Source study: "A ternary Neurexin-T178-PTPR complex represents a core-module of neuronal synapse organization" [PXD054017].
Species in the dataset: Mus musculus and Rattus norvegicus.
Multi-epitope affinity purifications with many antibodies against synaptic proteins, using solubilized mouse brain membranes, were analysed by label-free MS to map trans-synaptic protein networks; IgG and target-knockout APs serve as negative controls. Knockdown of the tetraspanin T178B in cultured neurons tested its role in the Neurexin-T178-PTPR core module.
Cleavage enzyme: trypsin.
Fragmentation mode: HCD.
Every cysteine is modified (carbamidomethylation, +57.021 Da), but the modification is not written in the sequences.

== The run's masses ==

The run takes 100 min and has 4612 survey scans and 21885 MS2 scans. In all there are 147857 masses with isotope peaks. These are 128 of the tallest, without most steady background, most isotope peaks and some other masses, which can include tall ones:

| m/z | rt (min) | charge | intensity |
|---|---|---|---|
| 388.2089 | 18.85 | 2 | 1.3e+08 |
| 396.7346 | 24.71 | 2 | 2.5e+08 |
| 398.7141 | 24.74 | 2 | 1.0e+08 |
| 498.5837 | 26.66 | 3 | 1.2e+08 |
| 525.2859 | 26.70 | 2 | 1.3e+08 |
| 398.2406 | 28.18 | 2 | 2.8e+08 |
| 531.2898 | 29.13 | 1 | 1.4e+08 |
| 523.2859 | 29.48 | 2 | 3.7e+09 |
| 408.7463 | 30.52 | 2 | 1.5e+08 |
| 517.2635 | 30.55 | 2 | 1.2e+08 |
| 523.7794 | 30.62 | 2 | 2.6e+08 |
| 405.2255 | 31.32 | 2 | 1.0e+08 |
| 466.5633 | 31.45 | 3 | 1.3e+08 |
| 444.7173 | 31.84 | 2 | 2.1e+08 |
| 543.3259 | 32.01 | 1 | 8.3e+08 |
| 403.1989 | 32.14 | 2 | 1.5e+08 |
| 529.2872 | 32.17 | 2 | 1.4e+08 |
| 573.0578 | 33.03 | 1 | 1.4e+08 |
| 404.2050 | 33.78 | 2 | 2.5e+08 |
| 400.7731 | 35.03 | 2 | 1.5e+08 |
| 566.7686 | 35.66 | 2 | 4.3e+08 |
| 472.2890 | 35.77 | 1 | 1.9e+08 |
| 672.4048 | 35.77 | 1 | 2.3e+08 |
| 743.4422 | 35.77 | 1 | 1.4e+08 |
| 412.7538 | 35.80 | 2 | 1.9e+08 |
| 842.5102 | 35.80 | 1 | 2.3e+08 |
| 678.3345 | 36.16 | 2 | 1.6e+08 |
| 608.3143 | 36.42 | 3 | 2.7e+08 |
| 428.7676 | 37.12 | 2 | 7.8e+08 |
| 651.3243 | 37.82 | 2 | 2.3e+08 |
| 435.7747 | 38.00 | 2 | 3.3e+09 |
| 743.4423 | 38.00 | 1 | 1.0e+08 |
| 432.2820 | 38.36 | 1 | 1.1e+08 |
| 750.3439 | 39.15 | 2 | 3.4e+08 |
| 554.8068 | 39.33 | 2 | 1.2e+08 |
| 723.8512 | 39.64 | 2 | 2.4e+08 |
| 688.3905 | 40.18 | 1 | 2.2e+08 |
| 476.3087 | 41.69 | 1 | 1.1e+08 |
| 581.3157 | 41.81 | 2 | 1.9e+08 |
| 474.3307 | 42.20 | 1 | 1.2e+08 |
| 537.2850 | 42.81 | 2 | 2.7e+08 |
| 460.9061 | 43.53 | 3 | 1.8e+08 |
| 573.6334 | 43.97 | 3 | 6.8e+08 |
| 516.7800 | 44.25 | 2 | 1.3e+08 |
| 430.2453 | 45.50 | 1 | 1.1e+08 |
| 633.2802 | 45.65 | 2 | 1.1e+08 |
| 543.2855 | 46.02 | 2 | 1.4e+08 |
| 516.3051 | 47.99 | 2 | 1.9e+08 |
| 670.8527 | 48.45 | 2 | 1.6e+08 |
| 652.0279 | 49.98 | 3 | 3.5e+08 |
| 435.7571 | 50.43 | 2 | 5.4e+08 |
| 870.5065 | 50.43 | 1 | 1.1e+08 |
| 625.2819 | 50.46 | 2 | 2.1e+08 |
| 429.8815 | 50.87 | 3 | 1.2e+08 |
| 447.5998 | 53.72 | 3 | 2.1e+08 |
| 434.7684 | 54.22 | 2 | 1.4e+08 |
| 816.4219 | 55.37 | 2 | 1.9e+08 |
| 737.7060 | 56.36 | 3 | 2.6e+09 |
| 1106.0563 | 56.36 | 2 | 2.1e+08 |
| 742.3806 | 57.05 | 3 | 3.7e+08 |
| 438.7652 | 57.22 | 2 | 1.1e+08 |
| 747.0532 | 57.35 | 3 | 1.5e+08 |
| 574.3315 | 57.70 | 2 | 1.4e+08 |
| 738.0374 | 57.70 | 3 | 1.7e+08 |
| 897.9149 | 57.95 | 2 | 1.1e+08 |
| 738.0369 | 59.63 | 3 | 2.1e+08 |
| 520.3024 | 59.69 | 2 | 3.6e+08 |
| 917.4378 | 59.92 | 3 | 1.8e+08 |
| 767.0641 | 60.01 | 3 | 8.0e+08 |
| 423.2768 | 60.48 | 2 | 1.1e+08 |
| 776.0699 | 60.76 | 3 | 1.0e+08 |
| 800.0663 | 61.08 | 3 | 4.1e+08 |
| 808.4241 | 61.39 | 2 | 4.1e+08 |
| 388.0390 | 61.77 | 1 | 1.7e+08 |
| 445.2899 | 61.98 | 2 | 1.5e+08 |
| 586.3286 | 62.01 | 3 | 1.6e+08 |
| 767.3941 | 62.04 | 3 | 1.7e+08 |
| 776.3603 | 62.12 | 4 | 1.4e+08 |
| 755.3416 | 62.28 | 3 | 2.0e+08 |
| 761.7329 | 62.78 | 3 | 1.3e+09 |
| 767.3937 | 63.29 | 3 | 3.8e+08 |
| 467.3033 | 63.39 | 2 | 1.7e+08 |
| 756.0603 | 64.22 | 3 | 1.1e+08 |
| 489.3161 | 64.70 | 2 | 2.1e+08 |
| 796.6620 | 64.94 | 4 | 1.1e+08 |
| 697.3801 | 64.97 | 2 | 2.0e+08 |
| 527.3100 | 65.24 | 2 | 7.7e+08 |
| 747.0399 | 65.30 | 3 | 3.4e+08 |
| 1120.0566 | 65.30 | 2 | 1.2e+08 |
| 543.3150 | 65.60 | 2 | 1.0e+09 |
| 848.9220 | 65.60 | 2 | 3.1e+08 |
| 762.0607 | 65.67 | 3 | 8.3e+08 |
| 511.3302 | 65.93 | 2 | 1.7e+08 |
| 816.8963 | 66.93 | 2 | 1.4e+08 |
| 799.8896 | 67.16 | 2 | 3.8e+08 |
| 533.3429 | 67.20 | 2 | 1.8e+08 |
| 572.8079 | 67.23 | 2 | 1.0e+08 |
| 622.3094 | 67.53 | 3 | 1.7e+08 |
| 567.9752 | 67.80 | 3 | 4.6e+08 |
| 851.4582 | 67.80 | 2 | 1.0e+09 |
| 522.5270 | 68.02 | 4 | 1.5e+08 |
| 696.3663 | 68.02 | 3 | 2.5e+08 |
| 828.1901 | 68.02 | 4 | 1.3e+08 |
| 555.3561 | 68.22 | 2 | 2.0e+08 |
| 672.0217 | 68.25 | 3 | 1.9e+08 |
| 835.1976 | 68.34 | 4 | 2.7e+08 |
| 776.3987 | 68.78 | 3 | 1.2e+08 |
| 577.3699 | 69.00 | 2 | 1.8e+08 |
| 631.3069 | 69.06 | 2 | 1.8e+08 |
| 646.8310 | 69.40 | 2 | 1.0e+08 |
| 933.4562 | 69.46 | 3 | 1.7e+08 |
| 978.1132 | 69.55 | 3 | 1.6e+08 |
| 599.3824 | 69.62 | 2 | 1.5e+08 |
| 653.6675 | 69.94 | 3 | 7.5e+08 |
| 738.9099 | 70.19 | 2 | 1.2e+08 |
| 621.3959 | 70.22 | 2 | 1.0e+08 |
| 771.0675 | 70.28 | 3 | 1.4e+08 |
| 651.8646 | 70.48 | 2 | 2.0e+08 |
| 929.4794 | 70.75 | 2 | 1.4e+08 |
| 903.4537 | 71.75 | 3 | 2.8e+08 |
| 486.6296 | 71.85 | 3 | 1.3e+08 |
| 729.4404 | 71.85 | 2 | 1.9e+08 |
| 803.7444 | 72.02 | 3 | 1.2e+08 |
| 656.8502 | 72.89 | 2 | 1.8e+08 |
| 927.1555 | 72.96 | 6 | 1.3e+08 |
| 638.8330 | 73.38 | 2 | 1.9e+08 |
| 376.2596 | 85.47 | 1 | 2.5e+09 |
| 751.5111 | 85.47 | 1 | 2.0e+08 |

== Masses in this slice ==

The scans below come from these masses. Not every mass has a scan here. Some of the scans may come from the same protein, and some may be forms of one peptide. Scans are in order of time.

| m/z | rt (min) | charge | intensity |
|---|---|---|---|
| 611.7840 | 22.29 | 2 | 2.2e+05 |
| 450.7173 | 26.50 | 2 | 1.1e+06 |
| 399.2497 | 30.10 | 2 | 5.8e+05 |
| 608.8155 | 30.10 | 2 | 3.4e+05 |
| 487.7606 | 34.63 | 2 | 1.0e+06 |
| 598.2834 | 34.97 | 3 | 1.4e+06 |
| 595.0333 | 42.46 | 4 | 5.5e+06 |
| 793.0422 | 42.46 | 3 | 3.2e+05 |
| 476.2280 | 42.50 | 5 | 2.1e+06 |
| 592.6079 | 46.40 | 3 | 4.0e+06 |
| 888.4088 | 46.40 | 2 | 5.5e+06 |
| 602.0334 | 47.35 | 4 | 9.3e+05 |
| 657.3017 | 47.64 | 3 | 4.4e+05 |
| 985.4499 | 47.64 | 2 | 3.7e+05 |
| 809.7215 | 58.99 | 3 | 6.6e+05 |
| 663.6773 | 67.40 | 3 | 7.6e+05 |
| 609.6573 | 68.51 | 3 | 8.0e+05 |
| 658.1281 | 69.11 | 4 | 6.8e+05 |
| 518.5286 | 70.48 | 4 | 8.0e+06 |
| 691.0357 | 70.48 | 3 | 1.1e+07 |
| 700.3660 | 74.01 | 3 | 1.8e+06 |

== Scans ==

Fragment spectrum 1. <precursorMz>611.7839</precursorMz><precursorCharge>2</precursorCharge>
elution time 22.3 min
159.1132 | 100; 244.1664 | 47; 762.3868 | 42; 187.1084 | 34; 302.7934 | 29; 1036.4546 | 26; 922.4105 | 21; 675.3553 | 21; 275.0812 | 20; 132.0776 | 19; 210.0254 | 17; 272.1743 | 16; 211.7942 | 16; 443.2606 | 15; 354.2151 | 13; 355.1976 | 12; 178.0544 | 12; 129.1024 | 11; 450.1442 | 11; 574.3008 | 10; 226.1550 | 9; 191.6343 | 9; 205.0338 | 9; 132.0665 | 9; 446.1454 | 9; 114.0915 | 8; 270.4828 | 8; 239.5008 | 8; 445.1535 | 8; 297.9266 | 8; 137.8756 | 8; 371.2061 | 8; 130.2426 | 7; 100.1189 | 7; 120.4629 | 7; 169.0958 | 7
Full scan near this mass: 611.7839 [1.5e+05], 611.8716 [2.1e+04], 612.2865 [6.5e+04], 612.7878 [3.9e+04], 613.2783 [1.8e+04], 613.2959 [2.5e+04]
Best candidate: SVNCSTMAQPK [secure]
Source protein: Septin-7 (Septin7, Q9WVC0, Rattus norvegicus)
Peak identities: y1-H2O at 129.10 | a2 at 159.11 | b2-H2O at 169.10 | b2 at 187.11 | y2-H2O at 226.16 | y2 at 244.17 | internal NC at 275.08 | y3-H2O at 354.22 | y3-NH3 at 355.20 | y4 at 443.26 | y5 at 574.30 | y6 at 675.36 | y7 at 762.39 | y8 at 922.41 | y9 at 1036.45

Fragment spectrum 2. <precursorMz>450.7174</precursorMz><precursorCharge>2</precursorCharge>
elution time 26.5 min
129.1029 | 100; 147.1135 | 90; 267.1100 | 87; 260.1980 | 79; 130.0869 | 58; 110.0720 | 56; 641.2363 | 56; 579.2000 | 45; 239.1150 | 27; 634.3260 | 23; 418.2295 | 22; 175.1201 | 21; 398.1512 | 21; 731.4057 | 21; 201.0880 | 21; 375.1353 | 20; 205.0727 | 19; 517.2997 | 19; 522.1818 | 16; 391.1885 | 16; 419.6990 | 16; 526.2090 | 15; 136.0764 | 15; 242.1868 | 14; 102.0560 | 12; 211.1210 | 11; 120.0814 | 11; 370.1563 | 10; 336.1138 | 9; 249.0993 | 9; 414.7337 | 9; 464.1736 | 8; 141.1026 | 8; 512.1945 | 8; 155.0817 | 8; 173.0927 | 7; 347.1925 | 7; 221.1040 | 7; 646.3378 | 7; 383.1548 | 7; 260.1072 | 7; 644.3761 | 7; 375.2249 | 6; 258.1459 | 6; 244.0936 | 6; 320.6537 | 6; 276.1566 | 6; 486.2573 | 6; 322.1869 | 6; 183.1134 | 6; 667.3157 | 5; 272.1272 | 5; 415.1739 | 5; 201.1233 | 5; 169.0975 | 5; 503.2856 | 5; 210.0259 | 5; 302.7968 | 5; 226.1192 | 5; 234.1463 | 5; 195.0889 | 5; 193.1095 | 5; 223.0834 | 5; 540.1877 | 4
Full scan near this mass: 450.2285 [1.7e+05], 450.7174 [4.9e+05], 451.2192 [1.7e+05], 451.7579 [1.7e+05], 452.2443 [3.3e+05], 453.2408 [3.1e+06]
Best candidate: (+27.99)-THMQDLK [probable]
Source protein: Septin-7 (Septin7, Q9WVC0, Rattus norvegicus) (or a close relative)
Peak identities: a1 at 102.06 | imm H at 110.07 | y1-H2O at 129.10 | y1-NH3 at 130.09 | y1 at 147.11 | a2 at 239.12 | y2-H2O at 242.19 | internal QD at 244.09 | b2-H2O at 249.10 | internal MQ at 260.11 | y2 at 260.20 | b2 at 267.11 | a3 at 370.16 | internal MQD at 375.14 | y3 at 375.22 | b3 at 398.15 | y4-NH3 at 486.26 | y4 at 503.29 | internal HMQD at 512.19 | b4 at 526.21 | y5 at 634.33 | b5 at 641.24

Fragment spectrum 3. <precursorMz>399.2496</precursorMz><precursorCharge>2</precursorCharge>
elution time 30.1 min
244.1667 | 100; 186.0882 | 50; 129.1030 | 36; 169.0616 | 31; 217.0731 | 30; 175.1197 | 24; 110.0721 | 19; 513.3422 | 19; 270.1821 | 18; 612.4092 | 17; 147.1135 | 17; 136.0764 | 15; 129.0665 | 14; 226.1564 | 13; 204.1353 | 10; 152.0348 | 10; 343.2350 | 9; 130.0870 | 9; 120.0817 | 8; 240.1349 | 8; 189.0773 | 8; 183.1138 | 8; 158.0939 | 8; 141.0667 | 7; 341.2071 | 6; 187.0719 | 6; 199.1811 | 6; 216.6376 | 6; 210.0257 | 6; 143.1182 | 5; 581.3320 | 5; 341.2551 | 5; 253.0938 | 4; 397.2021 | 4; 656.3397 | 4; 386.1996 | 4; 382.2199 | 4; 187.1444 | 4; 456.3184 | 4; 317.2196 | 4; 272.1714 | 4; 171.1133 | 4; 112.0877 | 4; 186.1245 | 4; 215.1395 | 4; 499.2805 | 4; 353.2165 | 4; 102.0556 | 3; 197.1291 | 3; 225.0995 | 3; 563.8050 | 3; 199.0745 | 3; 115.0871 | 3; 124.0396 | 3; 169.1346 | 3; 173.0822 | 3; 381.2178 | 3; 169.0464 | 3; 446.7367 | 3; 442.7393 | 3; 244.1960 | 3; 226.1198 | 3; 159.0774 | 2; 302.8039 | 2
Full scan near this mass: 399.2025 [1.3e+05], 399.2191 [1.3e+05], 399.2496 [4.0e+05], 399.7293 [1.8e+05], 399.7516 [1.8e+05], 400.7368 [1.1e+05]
Best candidate: GQVGLVPK [secure]
Source protein: Cytoplasmic protein NCK2 (Nck2, O55033, Mus musculus)
Peak identities: y1-H2O at 129.10 | y1-NH3 at 130.09 | internal GL-CO at 143.12 | y1 at 147.11 | a2 at 158.09 | b2-NH3 at 169.06 | internal VP-CO at 169.13 | internal GL at 171.11 | b2 at 186.09 | internal VP at 197.13 | y2-H2O at 226.16 | y2 at 244.17 | internal VGL at 270.18 | y3 at 343.24 | y4 at 456.32 | y5 at 513.34 | y6 at 612.41

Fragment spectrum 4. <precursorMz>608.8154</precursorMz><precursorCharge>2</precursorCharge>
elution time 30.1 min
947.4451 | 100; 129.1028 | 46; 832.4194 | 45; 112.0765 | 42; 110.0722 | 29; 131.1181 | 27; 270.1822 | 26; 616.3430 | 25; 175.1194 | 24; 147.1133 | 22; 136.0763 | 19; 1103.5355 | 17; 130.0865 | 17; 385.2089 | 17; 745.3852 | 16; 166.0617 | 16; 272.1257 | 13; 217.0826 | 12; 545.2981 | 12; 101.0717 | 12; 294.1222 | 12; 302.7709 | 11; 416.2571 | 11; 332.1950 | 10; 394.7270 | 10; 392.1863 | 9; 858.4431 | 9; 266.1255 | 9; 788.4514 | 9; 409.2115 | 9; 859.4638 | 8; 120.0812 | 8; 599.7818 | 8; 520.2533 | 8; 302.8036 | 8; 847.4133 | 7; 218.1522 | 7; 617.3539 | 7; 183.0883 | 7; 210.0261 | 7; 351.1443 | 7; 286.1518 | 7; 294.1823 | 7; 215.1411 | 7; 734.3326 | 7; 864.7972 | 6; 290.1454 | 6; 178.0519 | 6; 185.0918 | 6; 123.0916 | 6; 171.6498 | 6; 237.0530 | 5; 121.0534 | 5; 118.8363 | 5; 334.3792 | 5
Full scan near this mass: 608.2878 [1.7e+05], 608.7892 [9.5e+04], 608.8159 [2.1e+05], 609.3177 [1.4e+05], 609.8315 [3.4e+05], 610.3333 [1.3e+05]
Best candidate: LK(+27.99)DSEAELQR [favoured]; (+27.99)-LKDSEAELQR [outside chance]
Source protein: Septin-7 (Septin7, Q9WVC0, Rattus norvegicus)
Peak identities for the leading candidate: imm Q at 101.07 | y1 at 175.12 | b2 at 270.18 | y2-NH3 at 286.15 | b3 at 385.21 | y5 at 616.34 | y6 at 745.39 | y7 at 832.42 | y8 at 947.45 | y9 at 1103.54

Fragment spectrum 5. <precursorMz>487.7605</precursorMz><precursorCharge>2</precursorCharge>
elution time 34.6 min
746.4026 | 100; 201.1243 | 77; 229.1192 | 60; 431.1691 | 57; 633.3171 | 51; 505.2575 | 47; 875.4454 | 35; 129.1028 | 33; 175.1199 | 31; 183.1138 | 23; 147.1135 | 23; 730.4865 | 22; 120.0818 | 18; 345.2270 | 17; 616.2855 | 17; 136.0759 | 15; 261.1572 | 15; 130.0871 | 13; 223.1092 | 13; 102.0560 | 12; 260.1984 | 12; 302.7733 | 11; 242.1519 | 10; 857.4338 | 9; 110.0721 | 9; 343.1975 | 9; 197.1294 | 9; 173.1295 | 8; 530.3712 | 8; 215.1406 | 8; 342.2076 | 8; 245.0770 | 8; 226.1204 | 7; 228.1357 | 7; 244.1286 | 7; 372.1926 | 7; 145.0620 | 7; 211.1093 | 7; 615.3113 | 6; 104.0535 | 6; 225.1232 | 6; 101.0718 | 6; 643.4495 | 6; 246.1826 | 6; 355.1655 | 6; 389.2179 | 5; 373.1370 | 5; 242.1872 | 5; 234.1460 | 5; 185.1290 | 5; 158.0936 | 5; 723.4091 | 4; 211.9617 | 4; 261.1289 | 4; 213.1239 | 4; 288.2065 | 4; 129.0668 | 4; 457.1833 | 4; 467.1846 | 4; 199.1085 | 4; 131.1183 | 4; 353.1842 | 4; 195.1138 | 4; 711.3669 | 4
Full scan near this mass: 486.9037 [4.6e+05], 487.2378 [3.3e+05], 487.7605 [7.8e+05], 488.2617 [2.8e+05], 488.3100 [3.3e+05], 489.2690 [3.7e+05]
Best candidate: VELQCGLR [secure]
Source protein: Small ribosomal subunit protein mS27 (Mrps27, D4A3E8, Rattus norvegicus)
Peak identities: imm Q at 101.07 | imm E at 102.06 | y1-NH3 at 158.09 | y1 at 175.12 | a2 at 201.12 | b2-H2O at 211.11 | b2 at 229.12 | internal LQ at 242.15 | y2 at 288.21 | b3 at 342.21 | y3 at 345.23 | y4 at 505.26 | y5-NH3 at 616.29 | y5 at 633.32 | y6 at 746.40 | y7-H2O at 857.43 | y7 at 875.45

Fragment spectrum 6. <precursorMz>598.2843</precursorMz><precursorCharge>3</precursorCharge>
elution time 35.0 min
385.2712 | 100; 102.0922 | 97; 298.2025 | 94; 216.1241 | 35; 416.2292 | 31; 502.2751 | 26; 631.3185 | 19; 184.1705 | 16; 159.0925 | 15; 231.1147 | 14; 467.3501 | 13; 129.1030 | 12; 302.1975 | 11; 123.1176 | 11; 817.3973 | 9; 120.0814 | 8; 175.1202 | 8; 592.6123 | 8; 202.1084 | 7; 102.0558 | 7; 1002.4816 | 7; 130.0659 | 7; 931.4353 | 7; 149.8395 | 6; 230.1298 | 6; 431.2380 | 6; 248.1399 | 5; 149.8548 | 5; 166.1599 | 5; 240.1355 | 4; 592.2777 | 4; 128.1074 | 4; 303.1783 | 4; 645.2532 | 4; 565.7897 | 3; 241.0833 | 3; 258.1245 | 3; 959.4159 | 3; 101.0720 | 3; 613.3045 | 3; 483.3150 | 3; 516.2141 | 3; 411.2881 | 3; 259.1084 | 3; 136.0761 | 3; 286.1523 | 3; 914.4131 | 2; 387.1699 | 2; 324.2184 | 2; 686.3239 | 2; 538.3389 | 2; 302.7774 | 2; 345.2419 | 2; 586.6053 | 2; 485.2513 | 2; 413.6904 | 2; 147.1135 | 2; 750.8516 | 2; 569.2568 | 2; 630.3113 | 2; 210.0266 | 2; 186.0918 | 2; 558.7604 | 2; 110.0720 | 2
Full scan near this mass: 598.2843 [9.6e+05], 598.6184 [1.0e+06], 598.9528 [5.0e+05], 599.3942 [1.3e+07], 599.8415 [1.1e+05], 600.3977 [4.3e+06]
Best candidate: QFEEEKANWEAQQR [secure]
Source protein: Septin-7 (Septin7, Q9WVC0, Rattus norvegicus)
Peak identities: a1 at 101.07 | imm E at 102.06 | imm F at 120.08 | imm W at 159.09 | y1 at 175.12 | y3^2 at 216.12 | a2 at 248.14 | b2-H2O at 258.12 | b2-NH3 at 259.11 | y2-NH3 at 286.15 | y2 at 303.18 | b3-H2O at 387.17 | y3 at 431.24 | y4-NH3 at 485.25 | y4 at 502.28 | b4-H2O at 516.21 | y9^2 at 565.79 | parent-H2O^3 at 592.28 | parent-NH3^3 at 592.61 | y5-H2O at 613.30 | y10^2 at 630.31 | y5 at 631.32 | b5-H2O at 645.25 | y11-NH3^2 at 686.32 | y6 at 817.40 | y7-NH3 at 914.41 | y7 at 931.44 | b8-NH3 at 959.42 | y8 at 1002.48

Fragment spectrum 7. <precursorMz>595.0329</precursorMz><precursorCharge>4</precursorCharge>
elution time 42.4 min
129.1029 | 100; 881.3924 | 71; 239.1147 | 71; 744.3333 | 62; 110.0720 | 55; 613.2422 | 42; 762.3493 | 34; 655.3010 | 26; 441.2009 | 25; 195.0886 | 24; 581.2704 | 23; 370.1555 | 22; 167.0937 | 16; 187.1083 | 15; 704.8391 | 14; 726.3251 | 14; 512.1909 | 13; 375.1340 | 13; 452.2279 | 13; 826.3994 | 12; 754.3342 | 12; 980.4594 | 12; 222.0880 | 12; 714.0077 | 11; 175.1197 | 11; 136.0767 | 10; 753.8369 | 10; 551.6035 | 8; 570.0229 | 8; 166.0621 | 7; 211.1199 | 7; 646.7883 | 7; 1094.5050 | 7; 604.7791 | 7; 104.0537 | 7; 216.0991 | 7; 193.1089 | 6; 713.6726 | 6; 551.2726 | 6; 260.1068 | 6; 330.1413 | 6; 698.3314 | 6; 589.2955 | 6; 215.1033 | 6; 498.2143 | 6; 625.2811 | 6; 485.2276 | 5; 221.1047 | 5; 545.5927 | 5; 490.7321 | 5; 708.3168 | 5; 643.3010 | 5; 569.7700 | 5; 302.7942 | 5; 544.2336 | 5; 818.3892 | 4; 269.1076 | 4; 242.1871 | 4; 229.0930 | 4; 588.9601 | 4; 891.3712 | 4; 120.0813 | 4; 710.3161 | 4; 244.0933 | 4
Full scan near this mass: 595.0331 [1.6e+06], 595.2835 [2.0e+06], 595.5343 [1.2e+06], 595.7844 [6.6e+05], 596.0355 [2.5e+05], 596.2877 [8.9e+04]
Best candidate: THMQDLKDVTNNVHYENYR [secure]
Source protein: Septin-7 (Septin7, Q9WVC0, Rattus norvegicus)
Peak identities: imm M at 104.05 | imm H at 110.07 | imm Y at 136.08 | y1 at 175.12 | internal DV-CO at 187.11 | a2 at 211.12 | internal DV at 215.10 | internal TN at 216.10 | b2-H2O at 221.10 | internal NN at 229.09 | b2 at 239.11 | internal LK at 242.19 | internal QD at 244.09 | internal MQ at 260.11 | internal HM at 269.11 | internal TNN at 330.14 | b3 at 370.16 | internal MQD at 375.13 | y6^2 at 441.20 | y3 at 452.23 | b8^2 at 485.23 | y7^2 at 490.73 | b4 at 498.21 | internal HMQD at 512.19 | y13^3 at 551.27 | y13^3 isotope at 551.60 | y18^4 at 569.77 | y18^4 isotope at 570.02 | y4 at 581.27 | y14^3 at 588.96 | y14^3 isotope at 589.30 | y9^2 at 604.78 | b5 at 613.24 | y10-NH3^2 at 646.79 | y10^2 at 655.30 | a6 at 698.33 | y11^2 at 704.84 | b6-H2O at 708.32 | y17^3 at 713.67 | y17^3 isotope at 714.01 | b6 at 726.33 | y5 at 744.33 | y12-NH3^2 at 753.84 | y12-NH3^2 isotope at 754.33 | y12^2 at 762.35 | y13^2 at 826.40 | y6 at 881.39 | y7 at 980.46 | y8 at 1094.51

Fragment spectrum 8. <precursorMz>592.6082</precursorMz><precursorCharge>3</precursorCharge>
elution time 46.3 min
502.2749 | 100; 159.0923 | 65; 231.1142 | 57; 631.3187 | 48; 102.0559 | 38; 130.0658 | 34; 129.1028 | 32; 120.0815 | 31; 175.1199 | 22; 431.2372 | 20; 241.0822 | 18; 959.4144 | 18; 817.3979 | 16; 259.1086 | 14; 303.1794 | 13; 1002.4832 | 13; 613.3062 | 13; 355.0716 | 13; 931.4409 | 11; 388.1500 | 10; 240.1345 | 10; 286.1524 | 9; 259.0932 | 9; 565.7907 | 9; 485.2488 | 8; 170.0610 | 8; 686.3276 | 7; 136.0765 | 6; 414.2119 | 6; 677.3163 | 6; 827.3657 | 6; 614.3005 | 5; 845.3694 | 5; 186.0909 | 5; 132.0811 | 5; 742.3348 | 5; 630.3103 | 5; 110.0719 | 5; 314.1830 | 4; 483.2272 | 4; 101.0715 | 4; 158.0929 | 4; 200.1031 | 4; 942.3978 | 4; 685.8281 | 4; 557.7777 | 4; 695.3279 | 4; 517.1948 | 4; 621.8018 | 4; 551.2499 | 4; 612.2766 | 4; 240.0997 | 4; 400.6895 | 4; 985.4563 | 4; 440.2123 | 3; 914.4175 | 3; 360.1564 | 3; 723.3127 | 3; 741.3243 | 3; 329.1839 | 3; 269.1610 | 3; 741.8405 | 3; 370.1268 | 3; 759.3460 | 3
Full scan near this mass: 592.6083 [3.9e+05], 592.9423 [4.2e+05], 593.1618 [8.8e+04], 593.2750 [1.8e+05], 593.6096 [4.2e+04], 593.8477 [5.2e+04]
Compared with scan 6, this peptide measures about 17.03 Da lighter. The peaks in common include that scan's y3, y4, y5, y6, y7, y8, y9^2 and y10^2.
Best candidate: (-17.03)-QFEEEKANWEAQQR [secure]
Source protein: Septin-7 (Septin7, Q9WVC0, Rattus norvegicus)
Peak identities: imm Q at 101.07 | imm E at 102.06 | imm F at 120.08 | y1-NH3 at 158.09 | imm W at 159.09 | y1 at 175.12 | internal AQ at 200.10 | a2 at 231.11 | internal EE-H2O at 241.08 | internal EE at 259.09 | b2 at 259.11 | y2-NH3 at 286.15 | y2 at 303.18 | internal KAN at 314.18 | internal EKA at 329.18 | a3 at 360.16 | b3 at 388.15 | y6-NH3^2 at 400.69 | y3-NH3 at 414.21 | y3 at 431.24 | y4-NH3 at 485.25 | y4 at 502.27 | b4 at 517.19 | y9^2 at 565.79 | y5-H2O at 613.31 | y10-NH3^2 at 621.80 | y10^2 at 630.31 | y5 at 631.32 | y11-H2O^2 at 685.83 | y6 at 817.40 | b7-H2O at 827.37 | b7 at 845.37 | y7-NH3 at 914.42 | y7 at 931.44 | b8 at 959.41 | y8-NH3 at 985.46 | y8 at 1002.48

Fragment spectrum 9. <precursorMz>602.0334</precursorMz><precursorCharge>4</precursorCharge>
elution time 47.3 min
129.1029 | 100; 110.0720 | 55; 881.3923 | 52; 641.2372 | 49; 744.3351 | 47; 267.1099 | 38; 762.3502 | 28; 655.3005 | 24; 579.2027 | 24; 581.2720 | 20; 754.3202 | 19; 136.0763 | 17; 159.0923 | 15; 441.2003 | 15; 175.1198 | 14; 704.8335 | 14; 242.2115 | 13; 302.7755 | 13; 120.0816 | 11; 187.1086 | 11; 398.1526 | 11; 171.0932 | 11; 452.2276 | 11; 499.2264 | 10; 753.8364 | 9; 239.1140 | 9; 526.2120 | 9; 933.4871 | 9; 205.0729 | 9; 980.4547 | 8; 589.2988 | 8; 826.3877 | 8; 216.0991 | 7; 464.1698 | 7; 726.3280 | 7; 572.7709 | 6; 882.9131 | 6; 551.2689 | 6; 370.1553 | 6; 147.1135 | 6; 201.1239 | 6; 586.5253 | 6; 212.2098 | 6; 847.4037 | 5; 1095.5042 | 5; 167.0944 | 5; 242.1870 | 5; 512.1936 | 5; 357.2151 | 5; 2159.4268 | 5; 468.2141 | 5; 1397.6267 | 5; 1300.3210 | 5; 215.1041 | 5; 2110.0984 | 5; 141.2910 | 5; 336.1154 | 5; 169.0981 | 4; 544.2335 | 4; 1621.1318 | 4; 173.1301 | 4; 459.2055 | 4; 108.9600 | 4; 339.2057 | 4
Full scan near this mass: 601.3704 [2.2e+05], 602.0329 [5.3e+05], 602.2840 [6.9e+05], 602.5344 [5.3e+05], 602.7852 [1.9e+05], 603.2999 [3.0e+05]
Against scan 7, this peptide measures about 28.00 Da heavier. The peaks in common include scan 7's y5, y6, y6^2, y7, y10^2, y11^2, y12^2 and y13^3. Shifted by that mass: scan 7's b2 to 267.11, b3 to 398.15, b4 to 526.21, b5 to 641.24, b6 to 754.32.
Best candidate: (+27.99)-THMQDLKDVTNNVHYENYR [favoured]; T(+27.99)HMQDLKDVTNNVHYENYR [outside chance]
Source protein: Septin-7 (Septin7, Q9WVC0, Rattus norvegicus)
Peak identities for the leading candidate: imm H at 110.07 | imm Y at 136.08 | internal VT-CO at 173.13 | y1 at 175.12 | internal DV-CO at 187.11 | internal VT at 201.12 | internal DV at 215.10 | internal TN at 216.10 | a2 at 239.11 | internal LK at 242.19 | b2 at 267.11 | internal DLK at 357.22 | a3 at 370.16 | b3 at 398.15 | y6^2 at 441.20 | y3 at 452.23 | b8^2 at 499.23 | internal HMQD at 512.19 | b4 at 526.21 | y13^3 at 551.27 | y4 at 581.27 | b5 at 641.24 | y10^2 at 655.30 | y11^2 at 704.83 | y5-H2O at 726.33 | y5 at 744.34 | y12-NH3^2 at 753.84 | b6 at 754.32 | y12^2 at 762.35 | y6 at 881.39 | y7 at 980.45

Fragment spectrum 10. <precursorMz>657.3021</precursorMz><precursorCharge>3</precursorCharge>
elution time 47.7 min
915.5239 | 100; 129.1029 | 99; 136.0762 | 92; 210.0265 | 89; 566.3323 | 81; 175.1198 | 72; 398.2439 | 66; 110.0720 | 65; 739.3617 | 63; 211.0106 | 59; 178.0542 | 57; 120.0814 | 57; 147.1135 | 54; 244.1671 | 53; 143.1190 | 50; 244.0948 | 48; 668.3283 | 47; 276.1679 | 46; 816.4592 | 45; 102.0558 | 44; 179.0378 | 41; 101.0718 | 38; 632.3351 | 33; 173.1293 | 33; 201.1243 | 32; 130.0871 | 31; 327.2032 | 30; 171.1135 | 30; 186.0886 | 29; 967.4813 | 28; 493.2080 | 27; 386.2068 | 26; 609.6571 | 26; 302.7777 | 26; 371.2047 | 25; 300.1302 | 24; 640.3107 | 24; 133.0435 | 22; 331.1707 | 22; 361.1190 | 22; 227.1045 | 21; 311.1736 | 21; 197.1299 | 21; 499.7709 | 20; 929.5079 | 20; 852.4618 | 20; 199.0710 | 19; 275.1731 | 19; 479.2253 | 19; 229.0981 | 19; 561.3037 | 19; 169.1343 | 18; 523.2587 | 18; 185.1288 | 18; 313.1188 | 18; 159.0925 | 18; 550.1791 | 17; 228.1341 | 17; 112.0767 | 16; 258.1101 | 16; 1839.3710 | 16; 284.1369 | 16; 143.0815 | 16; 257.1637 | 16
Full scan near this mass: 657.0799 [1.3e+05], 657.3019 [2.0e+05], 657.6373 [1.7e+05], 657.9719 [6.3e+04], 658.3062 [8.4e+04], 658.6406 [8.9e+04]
Best candidate: ENLSACEAQDLATYEQK [secure]
Source protein: Small ribosomal subunit protein mS27 (Mrps27, D4A3E8, Rattus norvegicus)
Peak identities: imm Q at 101.07 | a1 at 102.06 | y1-H2O at 129.10 | y1-NH3 at 130.09 | imm C(cam) at 133.04 | imm Y at 136.08 | y1 at 147.11 | b2 at 244.09 | y2-H2O at 257.16 | y2 at 275.17 | internal ACE at 361.12 | y3-H2O at 386.21 | y5 at 668.33 | y6 at 739.36 | y7 at 852.46 | y8 at 967.48

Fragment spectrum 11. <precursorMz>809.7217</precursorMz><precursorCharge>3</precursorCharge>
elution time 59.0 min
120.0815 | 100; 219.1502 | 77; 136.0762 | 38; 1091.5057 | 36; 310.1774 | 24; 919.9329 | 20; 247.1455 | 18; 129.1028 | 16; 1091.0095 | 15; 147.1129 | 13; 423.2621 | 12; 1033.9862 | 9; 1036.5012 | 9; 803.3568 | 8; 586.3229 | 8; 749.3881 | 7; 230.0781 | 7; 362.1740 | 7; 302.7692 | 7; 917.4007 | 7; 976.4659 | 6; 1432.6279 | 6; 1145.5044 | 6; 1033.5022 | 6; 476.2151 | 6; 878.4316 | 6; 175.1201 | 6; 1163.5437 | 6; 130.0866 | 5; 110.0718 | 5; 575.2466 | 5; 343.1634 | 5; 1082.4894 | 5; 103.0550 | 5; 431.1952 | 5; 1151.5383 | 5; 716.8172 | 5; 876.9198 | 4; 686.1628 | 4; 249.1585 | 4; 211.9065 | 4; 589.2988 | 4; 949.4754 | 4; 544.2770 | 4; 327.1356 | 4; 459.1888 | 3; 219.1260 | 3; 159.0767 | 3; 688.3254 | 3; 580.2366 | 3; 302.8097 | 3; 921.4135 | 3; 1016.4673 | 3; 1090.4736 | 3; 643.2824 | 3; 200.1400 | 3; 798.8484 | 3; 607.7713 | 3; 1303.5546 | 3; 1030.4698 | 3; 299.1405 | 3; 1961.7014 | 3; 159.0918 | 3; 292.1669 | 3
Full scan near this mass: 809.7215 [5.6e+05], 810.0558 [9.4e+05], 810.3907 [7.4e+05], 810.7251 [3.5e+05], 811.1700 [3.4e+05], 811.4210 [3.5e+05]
Best candidate: FVDNISSREDIDSAEYYLYK [secure]
Source protein: Small ribosomal subunit protein mS27 (Mrps27, D4A3E8, Rattus norvegicus)
Peak identities: imm F at 120.08 | y1-H2O at 129.10 | y1-NH3 at 130.09 | imm Y at 136.08 | y1 at 147.11 | internal SA at 159.08 | a2 at 219.15 | internal DN at 230.08 | b2 at 247.15 | y2-H2O at 292.17 | internal YY-CO at 299.14 | y2 at 310.18 | internal YY at 327.14 | internal DNI at 343.16 | b3 at 362.17 | y3 at 423.26 | b4-NH3 at 459.19 | b4 at 476.22 | y4 at 586.32 | b5 at 589.30 | y5 at 749.39 | y6 at 878.43 | y15^2 at 919.93 | b16^2 at 921.41 | y7 at 949.48 | y16^2 at 976.47 | y17^2 at 1033.50 | y8 at 1036.50 | y18-NH3^2 at 1082.49 | y18^2 at 1091.01 | y18^2 isotope at 1091.51 | b10-H2O at 1145.50 | y9 at 1151.54 | b10 at 1163.54

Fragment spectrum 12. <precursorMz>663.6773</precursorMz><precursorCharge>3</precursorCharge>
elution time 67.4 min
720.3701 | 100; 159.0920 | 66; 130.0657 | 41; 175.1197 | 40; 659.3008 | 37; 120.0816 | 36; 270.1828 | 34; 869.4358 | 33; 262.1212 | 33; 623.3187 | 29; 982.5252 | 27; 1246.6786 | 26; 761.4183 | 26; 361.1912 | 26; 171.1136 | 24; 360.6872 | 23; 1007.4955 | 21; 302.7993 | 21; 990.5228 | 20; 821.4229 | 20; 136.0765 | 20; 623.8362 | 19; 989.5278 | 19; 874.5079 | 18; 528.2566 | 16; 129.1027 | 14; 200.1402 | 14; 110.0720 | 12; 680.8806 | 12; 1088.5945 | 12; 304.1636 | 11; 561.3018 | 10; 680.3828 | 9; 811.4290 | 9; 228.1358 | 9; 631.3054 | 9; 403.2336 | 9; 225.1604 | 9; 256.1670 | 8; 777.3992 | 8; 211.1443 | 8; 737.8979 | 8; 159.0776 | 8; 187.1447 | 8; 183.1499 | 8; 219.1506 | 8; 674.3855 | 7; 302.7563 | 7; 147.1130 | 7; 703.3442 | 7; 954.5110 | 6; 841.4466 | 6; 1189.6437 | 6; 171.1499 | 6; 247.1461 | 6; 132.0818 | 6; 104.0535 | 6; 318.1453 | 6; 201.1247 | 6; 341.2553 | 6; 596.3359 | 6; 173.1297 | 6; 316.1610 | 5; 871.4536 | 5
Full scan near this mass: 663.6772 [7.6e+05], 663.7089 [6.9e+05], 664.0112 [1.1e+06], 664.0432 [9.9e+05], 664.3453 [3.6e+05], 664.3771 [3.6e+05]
Best candidate: AVYHGMPLIWTPGYLDR [secure]
Source protein: Small ribosomal subunit protein mS27 (Mrps27, D4A3E8, Rattus norvegicus)
Peak identities: imm M at 104.05 | imm H at 110.07 | imm Y at 136.08 | imm W at 159.09 | b2 at 171.11 | y1 at 175.12 | internal PL-CO at 183.15 | internal PL at 211.14 | b3-H2O at 316.16 | internal PGY at 318.15 | y6^2 at 360.69 | y3 at 403.23 | b5 at 528.26 | y5 at 623.32 | a6 at 631.31 | b6 at 659.30 | y6-NH3 at 703.34 | y6 at 720.37 | y7 at 821.42 | b15-H2O^2 at 841.45 | b8 at 869.44 | b9 at 982.53 | y8 at 1007.50
Apparently also in the isolation window: IGVVFNIGTVDISIKEER, charge 3, m/z 663.71; its peaks: b3 at 270.18 | y2 at 304.16 | y4 at 561.30 | y5 at 674.39 | y6 at 761.42 | y7 at 874.51 | y8 at 989.53 | y9 at 1088.59 | y10 at 1189.64

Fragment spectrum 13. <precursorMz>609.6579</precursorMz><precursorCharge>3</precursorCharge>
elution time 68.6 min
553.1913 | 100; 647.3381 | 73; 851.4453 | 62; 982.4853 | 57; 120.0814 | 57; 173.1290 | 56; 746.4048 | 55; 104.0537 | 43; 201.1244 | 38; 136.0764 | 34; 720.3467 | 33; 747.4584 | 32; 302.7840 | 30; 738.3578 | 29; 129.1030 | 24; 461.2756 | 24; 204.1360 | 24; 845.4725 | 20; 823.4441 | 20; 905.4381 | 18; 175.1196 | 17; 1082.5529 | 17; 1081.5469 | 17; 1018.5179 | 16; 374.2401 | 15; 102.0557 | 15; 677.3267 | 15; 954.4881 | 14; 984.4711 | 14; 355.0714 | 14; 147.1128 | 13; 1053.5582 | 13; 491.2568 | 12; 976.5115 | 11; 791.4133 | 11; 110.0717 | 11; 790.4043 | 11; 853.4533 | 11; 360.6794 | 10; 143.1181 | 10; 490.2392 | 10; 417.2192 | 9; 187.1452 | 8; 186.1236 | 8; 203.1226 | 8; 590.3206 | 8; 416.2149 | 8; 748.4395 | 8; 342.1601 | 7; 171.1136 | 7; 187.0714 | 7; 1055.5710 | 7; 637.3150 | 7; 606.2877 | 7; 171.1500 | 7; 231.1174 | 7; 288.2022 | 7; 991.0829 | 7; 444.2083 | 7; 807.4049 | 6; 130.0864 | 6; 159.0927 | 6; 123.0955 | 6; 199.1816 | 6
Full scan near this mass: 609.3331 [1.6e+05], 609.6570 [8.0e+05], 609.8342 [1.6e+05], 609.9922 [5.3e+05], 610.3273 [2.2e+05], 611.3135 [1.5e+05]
Best candidate: RGFEFTLMVVGESGLGK [secure]
Source protein: Septin-7 (Septin7, Q9WVC0, Rattus norvegicus)
Peak identities: imm E at 102.06 | imm M at 104.05 | imm F at 120.08 | y1-H2O at 129.10 | y1-NH3 at 130.09 | internal GL-CO at 143.12 | y1 at 147.11 | internal GL at 171.11 | y2-H2O at 186.12 | internal GE at 187.07 | internal MV-CO at 203.12 | y2 at 204.14 | internal MV at 231.12 | b6-H2O^2 at 360.68 | y4 at 374.24 | b7-H2O^2 at 417.22 | y5 at 461.28 | b4 at 490.24 | y6 at 590.32 | b5 at 637.32 | y7 at 647.34 | b6-H2O at 720.35 | b6 at 738.36 | y8 at 746.40 | y15^2 at 807.40 | a7 at 823.44 | y9 at 845.47 | b7 at 851.45 | a8 at 954.49 | y10 at 976.51 | b8 at 982.49 | a9 at 1053.56 | b9 at 1081.55 | b9 isotope at 1082.55

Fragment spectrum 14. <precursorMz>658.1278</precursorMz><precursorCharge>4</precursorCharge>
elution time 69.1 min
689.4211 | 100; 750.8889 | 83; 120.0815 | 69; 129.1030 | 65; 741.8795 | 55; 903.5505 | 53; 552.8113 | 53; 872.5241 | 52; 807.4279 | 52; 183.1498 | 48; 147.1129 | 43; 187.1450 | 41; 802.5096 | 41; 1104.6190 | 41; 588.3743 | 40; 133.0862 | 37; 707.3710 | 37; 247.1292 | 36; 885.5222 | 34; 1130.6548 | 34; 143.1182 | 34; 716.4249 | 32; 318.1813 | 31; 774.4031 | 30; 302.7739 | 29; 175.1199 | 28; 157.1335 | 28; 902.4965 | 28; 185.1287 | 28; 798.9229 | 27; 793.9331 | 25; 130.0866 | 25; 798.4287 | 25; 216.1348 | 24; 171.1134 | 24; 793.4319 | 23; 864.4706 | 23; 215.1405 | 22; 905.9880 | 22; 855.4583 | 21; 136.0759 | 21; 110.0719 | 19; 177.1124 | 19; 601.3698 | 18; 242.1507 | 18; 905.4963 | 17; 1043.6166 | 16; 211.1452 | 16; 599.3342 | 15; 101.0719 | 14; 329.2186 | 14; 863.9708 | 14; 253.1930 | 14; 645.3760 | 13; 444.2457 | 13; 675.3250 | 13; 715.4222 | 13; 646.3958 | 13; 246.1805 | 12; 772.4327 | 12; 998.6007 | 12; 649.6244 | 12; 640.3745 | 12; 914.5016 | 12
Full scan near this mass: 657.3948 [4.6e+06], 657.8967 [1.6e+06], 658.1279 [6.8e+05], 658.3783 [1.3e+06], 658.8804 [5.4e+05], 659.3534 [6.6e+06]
Best candidate: SKLQELNRVESESLLTLTTQLVK [secure]
Source protein: Small ribosomal subunit protein mS27 (Mrps27, D4A3E8, Rattus norvegicus)
Peak identities: imm Q at 101.07 | y1-H2O at 129.10 | y1-NH3 at 130.09 | y1 at 147.11 | b2 at 216.13 | y2 at 246.18 | b3 at 329.22 | internal LTTQ at 444.25 | y5 at 588.37 | b10^2 at 599.33 | y6 at 689.42 | b12^2 at 707.37 | b13-H2O^2 at 741.88 | b13^2 at 750.89 | y14-H2O^2 at 772.43 | b14-H2O^2 at 798.43 | b14-NH3^2 at 798.92 | y7 at 802.51 | b14^2 at 807.43 | b15-NH3^2 at 855.46 | b15^2 at 863.97 | b15^2 isotope at 864.47 | y8 at 903.55 | b16-H2O^2 at 905.50 | b16-NH3^2 at 905.99 | b16^2 at 914.50

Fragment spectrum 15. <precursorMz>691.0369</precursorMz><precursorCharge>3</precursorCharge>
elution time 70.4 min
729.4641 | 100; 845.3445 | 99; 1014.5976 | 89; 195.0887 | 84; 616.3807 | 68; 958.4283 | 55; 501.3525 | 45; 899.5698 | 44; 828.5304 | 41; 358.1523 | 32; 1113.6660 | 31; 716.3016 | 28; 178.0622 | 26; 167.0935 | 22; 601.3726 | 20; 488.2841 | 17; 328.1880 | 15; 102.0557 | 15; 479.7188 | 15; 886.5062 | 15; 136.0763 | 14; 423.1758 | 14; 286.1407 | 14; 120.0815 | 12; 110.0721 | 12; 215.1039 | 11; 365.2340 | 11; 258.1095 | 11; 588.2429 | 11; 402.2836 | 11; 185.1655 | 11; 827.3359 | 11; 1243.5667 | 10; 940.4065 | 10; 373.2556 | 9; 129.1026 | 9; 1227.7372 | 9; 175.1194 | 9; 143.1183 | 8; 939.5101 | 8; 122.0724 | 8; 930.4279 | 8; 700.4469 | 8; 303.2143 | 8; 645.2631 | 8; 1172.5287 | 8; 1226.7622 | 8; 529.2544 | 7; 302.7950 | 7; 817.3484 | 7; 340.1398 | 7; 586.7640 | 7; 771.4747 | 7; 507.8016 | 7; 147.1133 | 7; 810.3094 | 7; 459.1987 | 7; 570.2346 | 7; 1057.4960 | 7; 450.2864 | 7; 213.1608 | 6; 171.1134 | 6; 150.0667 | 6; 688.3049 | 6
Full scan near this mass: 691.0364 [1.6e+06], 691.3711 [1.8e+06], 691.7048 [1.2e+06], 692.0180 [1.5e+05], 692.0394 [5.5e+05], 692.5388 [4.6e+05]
Best candidate: GHYTEGAELVDAVLDVVRK [secure]
Source protein: Tubulin beta-4A chain (Tubb4a, Q9D6F9, Mus musculus)
Peak identities: imm E at 102.06 | imm H at 110.07 | y1-H2O at 129.10 | imm Y at 136.08 | internal AV-CO at 143.12 | y1 at 147.11 | a2 at 167.09 | internal AV at 171.11 | internal LV-CO at 185.17 | b2 at 195.09 | internal LV at 213.16 | internal VD at 215.10 | internal EGA at 258.11 | internal VDA at 286.14 | y2 at 303.21 | internal LVD at 328.19 | b3-H2O at 340.14 | b3 at 358.15 | y6^2 at 365.23 | y3 at 402.28 | b8^2 at 423.18 | y8^2 at 450.29 | b4 at 459.20 | b9^2 at 479.72 | y4 at 501.35 | y9^2 at 507.80 | b10^2 at 529.25 | b5-H2O at 570.23 | b11^2 at 586.76 | b5 at 588.24 | y5 at 616.38 | b6 at 645.26 | a7 at 688.30 | b7 at 716.30 | y6 at 729.46 | a8 at 817.35 | b8-H2O at 827.34 | y7 at 828.53 | b8 at 845.34 | y8 at 899.57 | a9 at 930.43 | b9 at 958.43 | y9 at 1014.60 | b10 at 1057.50 | y10 at 1113.67 | b11 at 1172.53 | b12 at 1243.57

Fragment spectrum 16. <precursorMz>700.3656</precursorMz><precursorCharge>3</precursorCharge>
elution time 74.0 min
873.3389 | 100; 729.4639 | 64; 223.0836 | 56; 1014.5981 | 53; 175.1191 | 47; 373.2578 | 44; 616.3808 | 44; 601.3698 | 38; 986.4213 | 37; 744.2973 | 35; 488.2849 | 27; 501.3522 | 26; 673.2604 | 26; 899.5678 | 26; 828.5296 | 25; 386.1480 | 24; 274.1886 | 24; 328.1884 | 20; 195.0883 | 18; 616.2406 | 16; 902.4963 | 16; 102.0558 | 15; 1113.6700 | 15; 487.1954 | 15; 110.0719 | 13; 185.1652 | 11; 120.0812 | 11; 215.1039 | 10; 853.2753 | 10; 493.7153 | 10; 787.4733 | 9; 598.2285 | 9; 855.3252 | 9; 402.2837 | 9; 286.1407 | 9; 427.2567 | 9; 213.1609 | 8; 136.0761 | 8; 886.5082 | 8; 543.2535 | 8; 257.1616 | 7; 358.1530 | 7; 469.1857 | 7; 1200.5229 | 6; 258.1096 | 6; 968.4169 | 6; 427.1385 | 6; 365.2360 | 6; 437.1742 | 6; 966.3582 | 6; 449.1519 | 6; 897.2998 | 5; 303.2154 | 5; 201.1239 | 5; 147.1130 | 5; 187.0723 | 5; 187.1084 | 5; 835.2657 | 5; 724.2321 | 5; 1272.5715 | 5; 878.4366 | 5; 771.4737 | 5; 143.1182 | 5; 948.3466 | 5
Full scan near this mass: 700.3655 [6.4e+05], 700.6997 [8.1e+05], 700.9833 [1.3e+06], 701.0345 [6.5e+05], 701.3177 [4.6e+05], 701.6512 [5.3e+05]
Relative to scan 15, this peptide measures about 27.99 Da heavier. Shared peaks include that scan's y4, y5, y6, y6^2, y7, y8, y9 and y10. Moved by the same mass: that scan's b3 to 386.15, b4 to 487.20, b5 to 616.24, b6 to 673.26, b7 to 744.30.
Best candidate: (+27.99)-GHYTEGAELVDAVLDVVRK [probable]
Source protein: Tubulin beta-4A chain (Tubb4a, Q9D6F9, Mus musculus)
Peak identities: imm E at 102.06 | imm H at 110.07 | imm Y at 136.08 | y1 at 147.11 | internal LV-CO at 185.17 | internal EG at 187.07 | internal VD-CO at 187.11 | a2 at 195.09 | internal LV at 213.16 | internal VD at 215.10 | b2 at 223.08 | internal EGA at 258.11 | internal VDA at 286.14 | y2 at 303.22 | internal LVD at 328.19 | a3 at 358.15 | y6^2 at 365.24 | b3 at 386.15 | y3 at 402.28 | internal VLDV at 427.26 | b8^2 at 437.17 | b4-H2O at 469.19 | b4 at 487.20 | b9^2 at 493.72 | y4 at 501.35 | b10^2 at 543.25 | b5-H2O at 598.23 | b5 at 616.24 | y5 at 616.38 | b6 at 673.26 | y6 at 729.46 | b7 at 744.30 | y7 at 828.53 | b8-H2O at 855.33 | b8 at 873.34 | y8 at 899.57 | b9-H2O at 968.42 | b9 at 986.42 | y9 at 1014.60 | y10 at 1113.67 | b11 at 1200.52

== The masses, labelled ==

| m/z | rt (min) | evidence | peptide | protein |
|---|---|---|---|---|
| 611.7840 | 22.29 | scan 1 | SVNCSTMAQPK | Septin7 |
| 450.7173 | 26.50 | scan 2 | (+27.99)-THMQDLK | Septin7 (or a close relative) |
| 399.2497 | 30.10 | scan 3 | GQVGLVPK | Nck2 |
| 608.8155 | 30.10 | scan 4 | LK(+27.99)DSEAELQR (site uncertain) | Septin7 |
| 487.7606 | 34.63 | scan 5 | VELQCGLR | Mrps27 |
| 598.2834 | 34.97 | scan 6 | QFEEEKANWEAQQR | Septin7 |
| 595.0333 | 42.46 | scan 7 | THMQDLKDVTNNVHYENYR | Septin7 |
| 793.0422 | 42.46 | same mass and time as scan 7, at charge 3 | THMQDLKDVTNNVHYENYR | Septin7 |
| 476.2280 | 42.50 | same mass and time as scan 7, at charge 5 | THMQDLKDVTNNVHYENYR | Septin7 |
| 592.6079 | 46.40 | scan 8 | (-17.03)-QFEEEKANWEAQQR | Septin7 |
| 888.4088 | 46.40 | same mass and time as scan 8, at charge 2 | (-17.03)-QFEEEKANWEAQQR | Septin7 |
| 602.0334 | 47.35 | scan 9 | (+27.99)-THMQDLKDVTNNVHYENYR (site uncertain) | Septin7 |
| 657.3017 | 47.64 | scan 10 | ENLSACEAQDLATYEQK | Mrps27 |
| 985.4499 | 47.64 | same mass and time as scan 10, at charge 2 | ENLSACEAQDLATYEQK | Mrps27 |
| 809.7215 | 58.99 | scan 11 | FVDNISSREDIDSAEYYLYK | Mrps27 |
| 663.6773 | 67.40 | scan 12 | AVYHGMPLIWTPGYLDR | Mrps27 |
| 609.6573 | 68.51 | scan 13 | RGFEFTLMVVGESGLGK | Septin7 |
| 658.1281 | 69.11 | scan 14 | SKLQELNRVESESLLTLTTQLVK | Mrps27 |
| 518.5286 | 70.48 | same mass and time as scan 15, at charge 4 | GHYTEGAELVDAVLDVVRK | Tubb4a |
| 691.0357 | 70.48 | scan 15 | GHYTEGAELVDAVLDVVRK | Tubb4a |
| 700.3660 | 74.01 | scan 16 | (+27.99)-GHYTEGAELVDAVLDVVRK | Tubb4a |

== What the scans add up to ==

- Scans 1, 2, 4, 6, 7, 8, 9 and 13: 6 peptides of Septin-7 (Septin7, Q9WVC0, Rattus norvegicus). These scans cover residues 14-24, 46-62, 291-309, 371-380 and 402-415 of its 436 residues. 1 of the peptides could also come from a close relative.
- Scans 5, 10, 11, 12 and 14: 5 peptides of Small ribosomal subunit protein mS27 (Mrps27, D4A3E8, Rattus norvegicus). These scans cover residues 75-94, 234-258 and 340-379 of its 415 residues.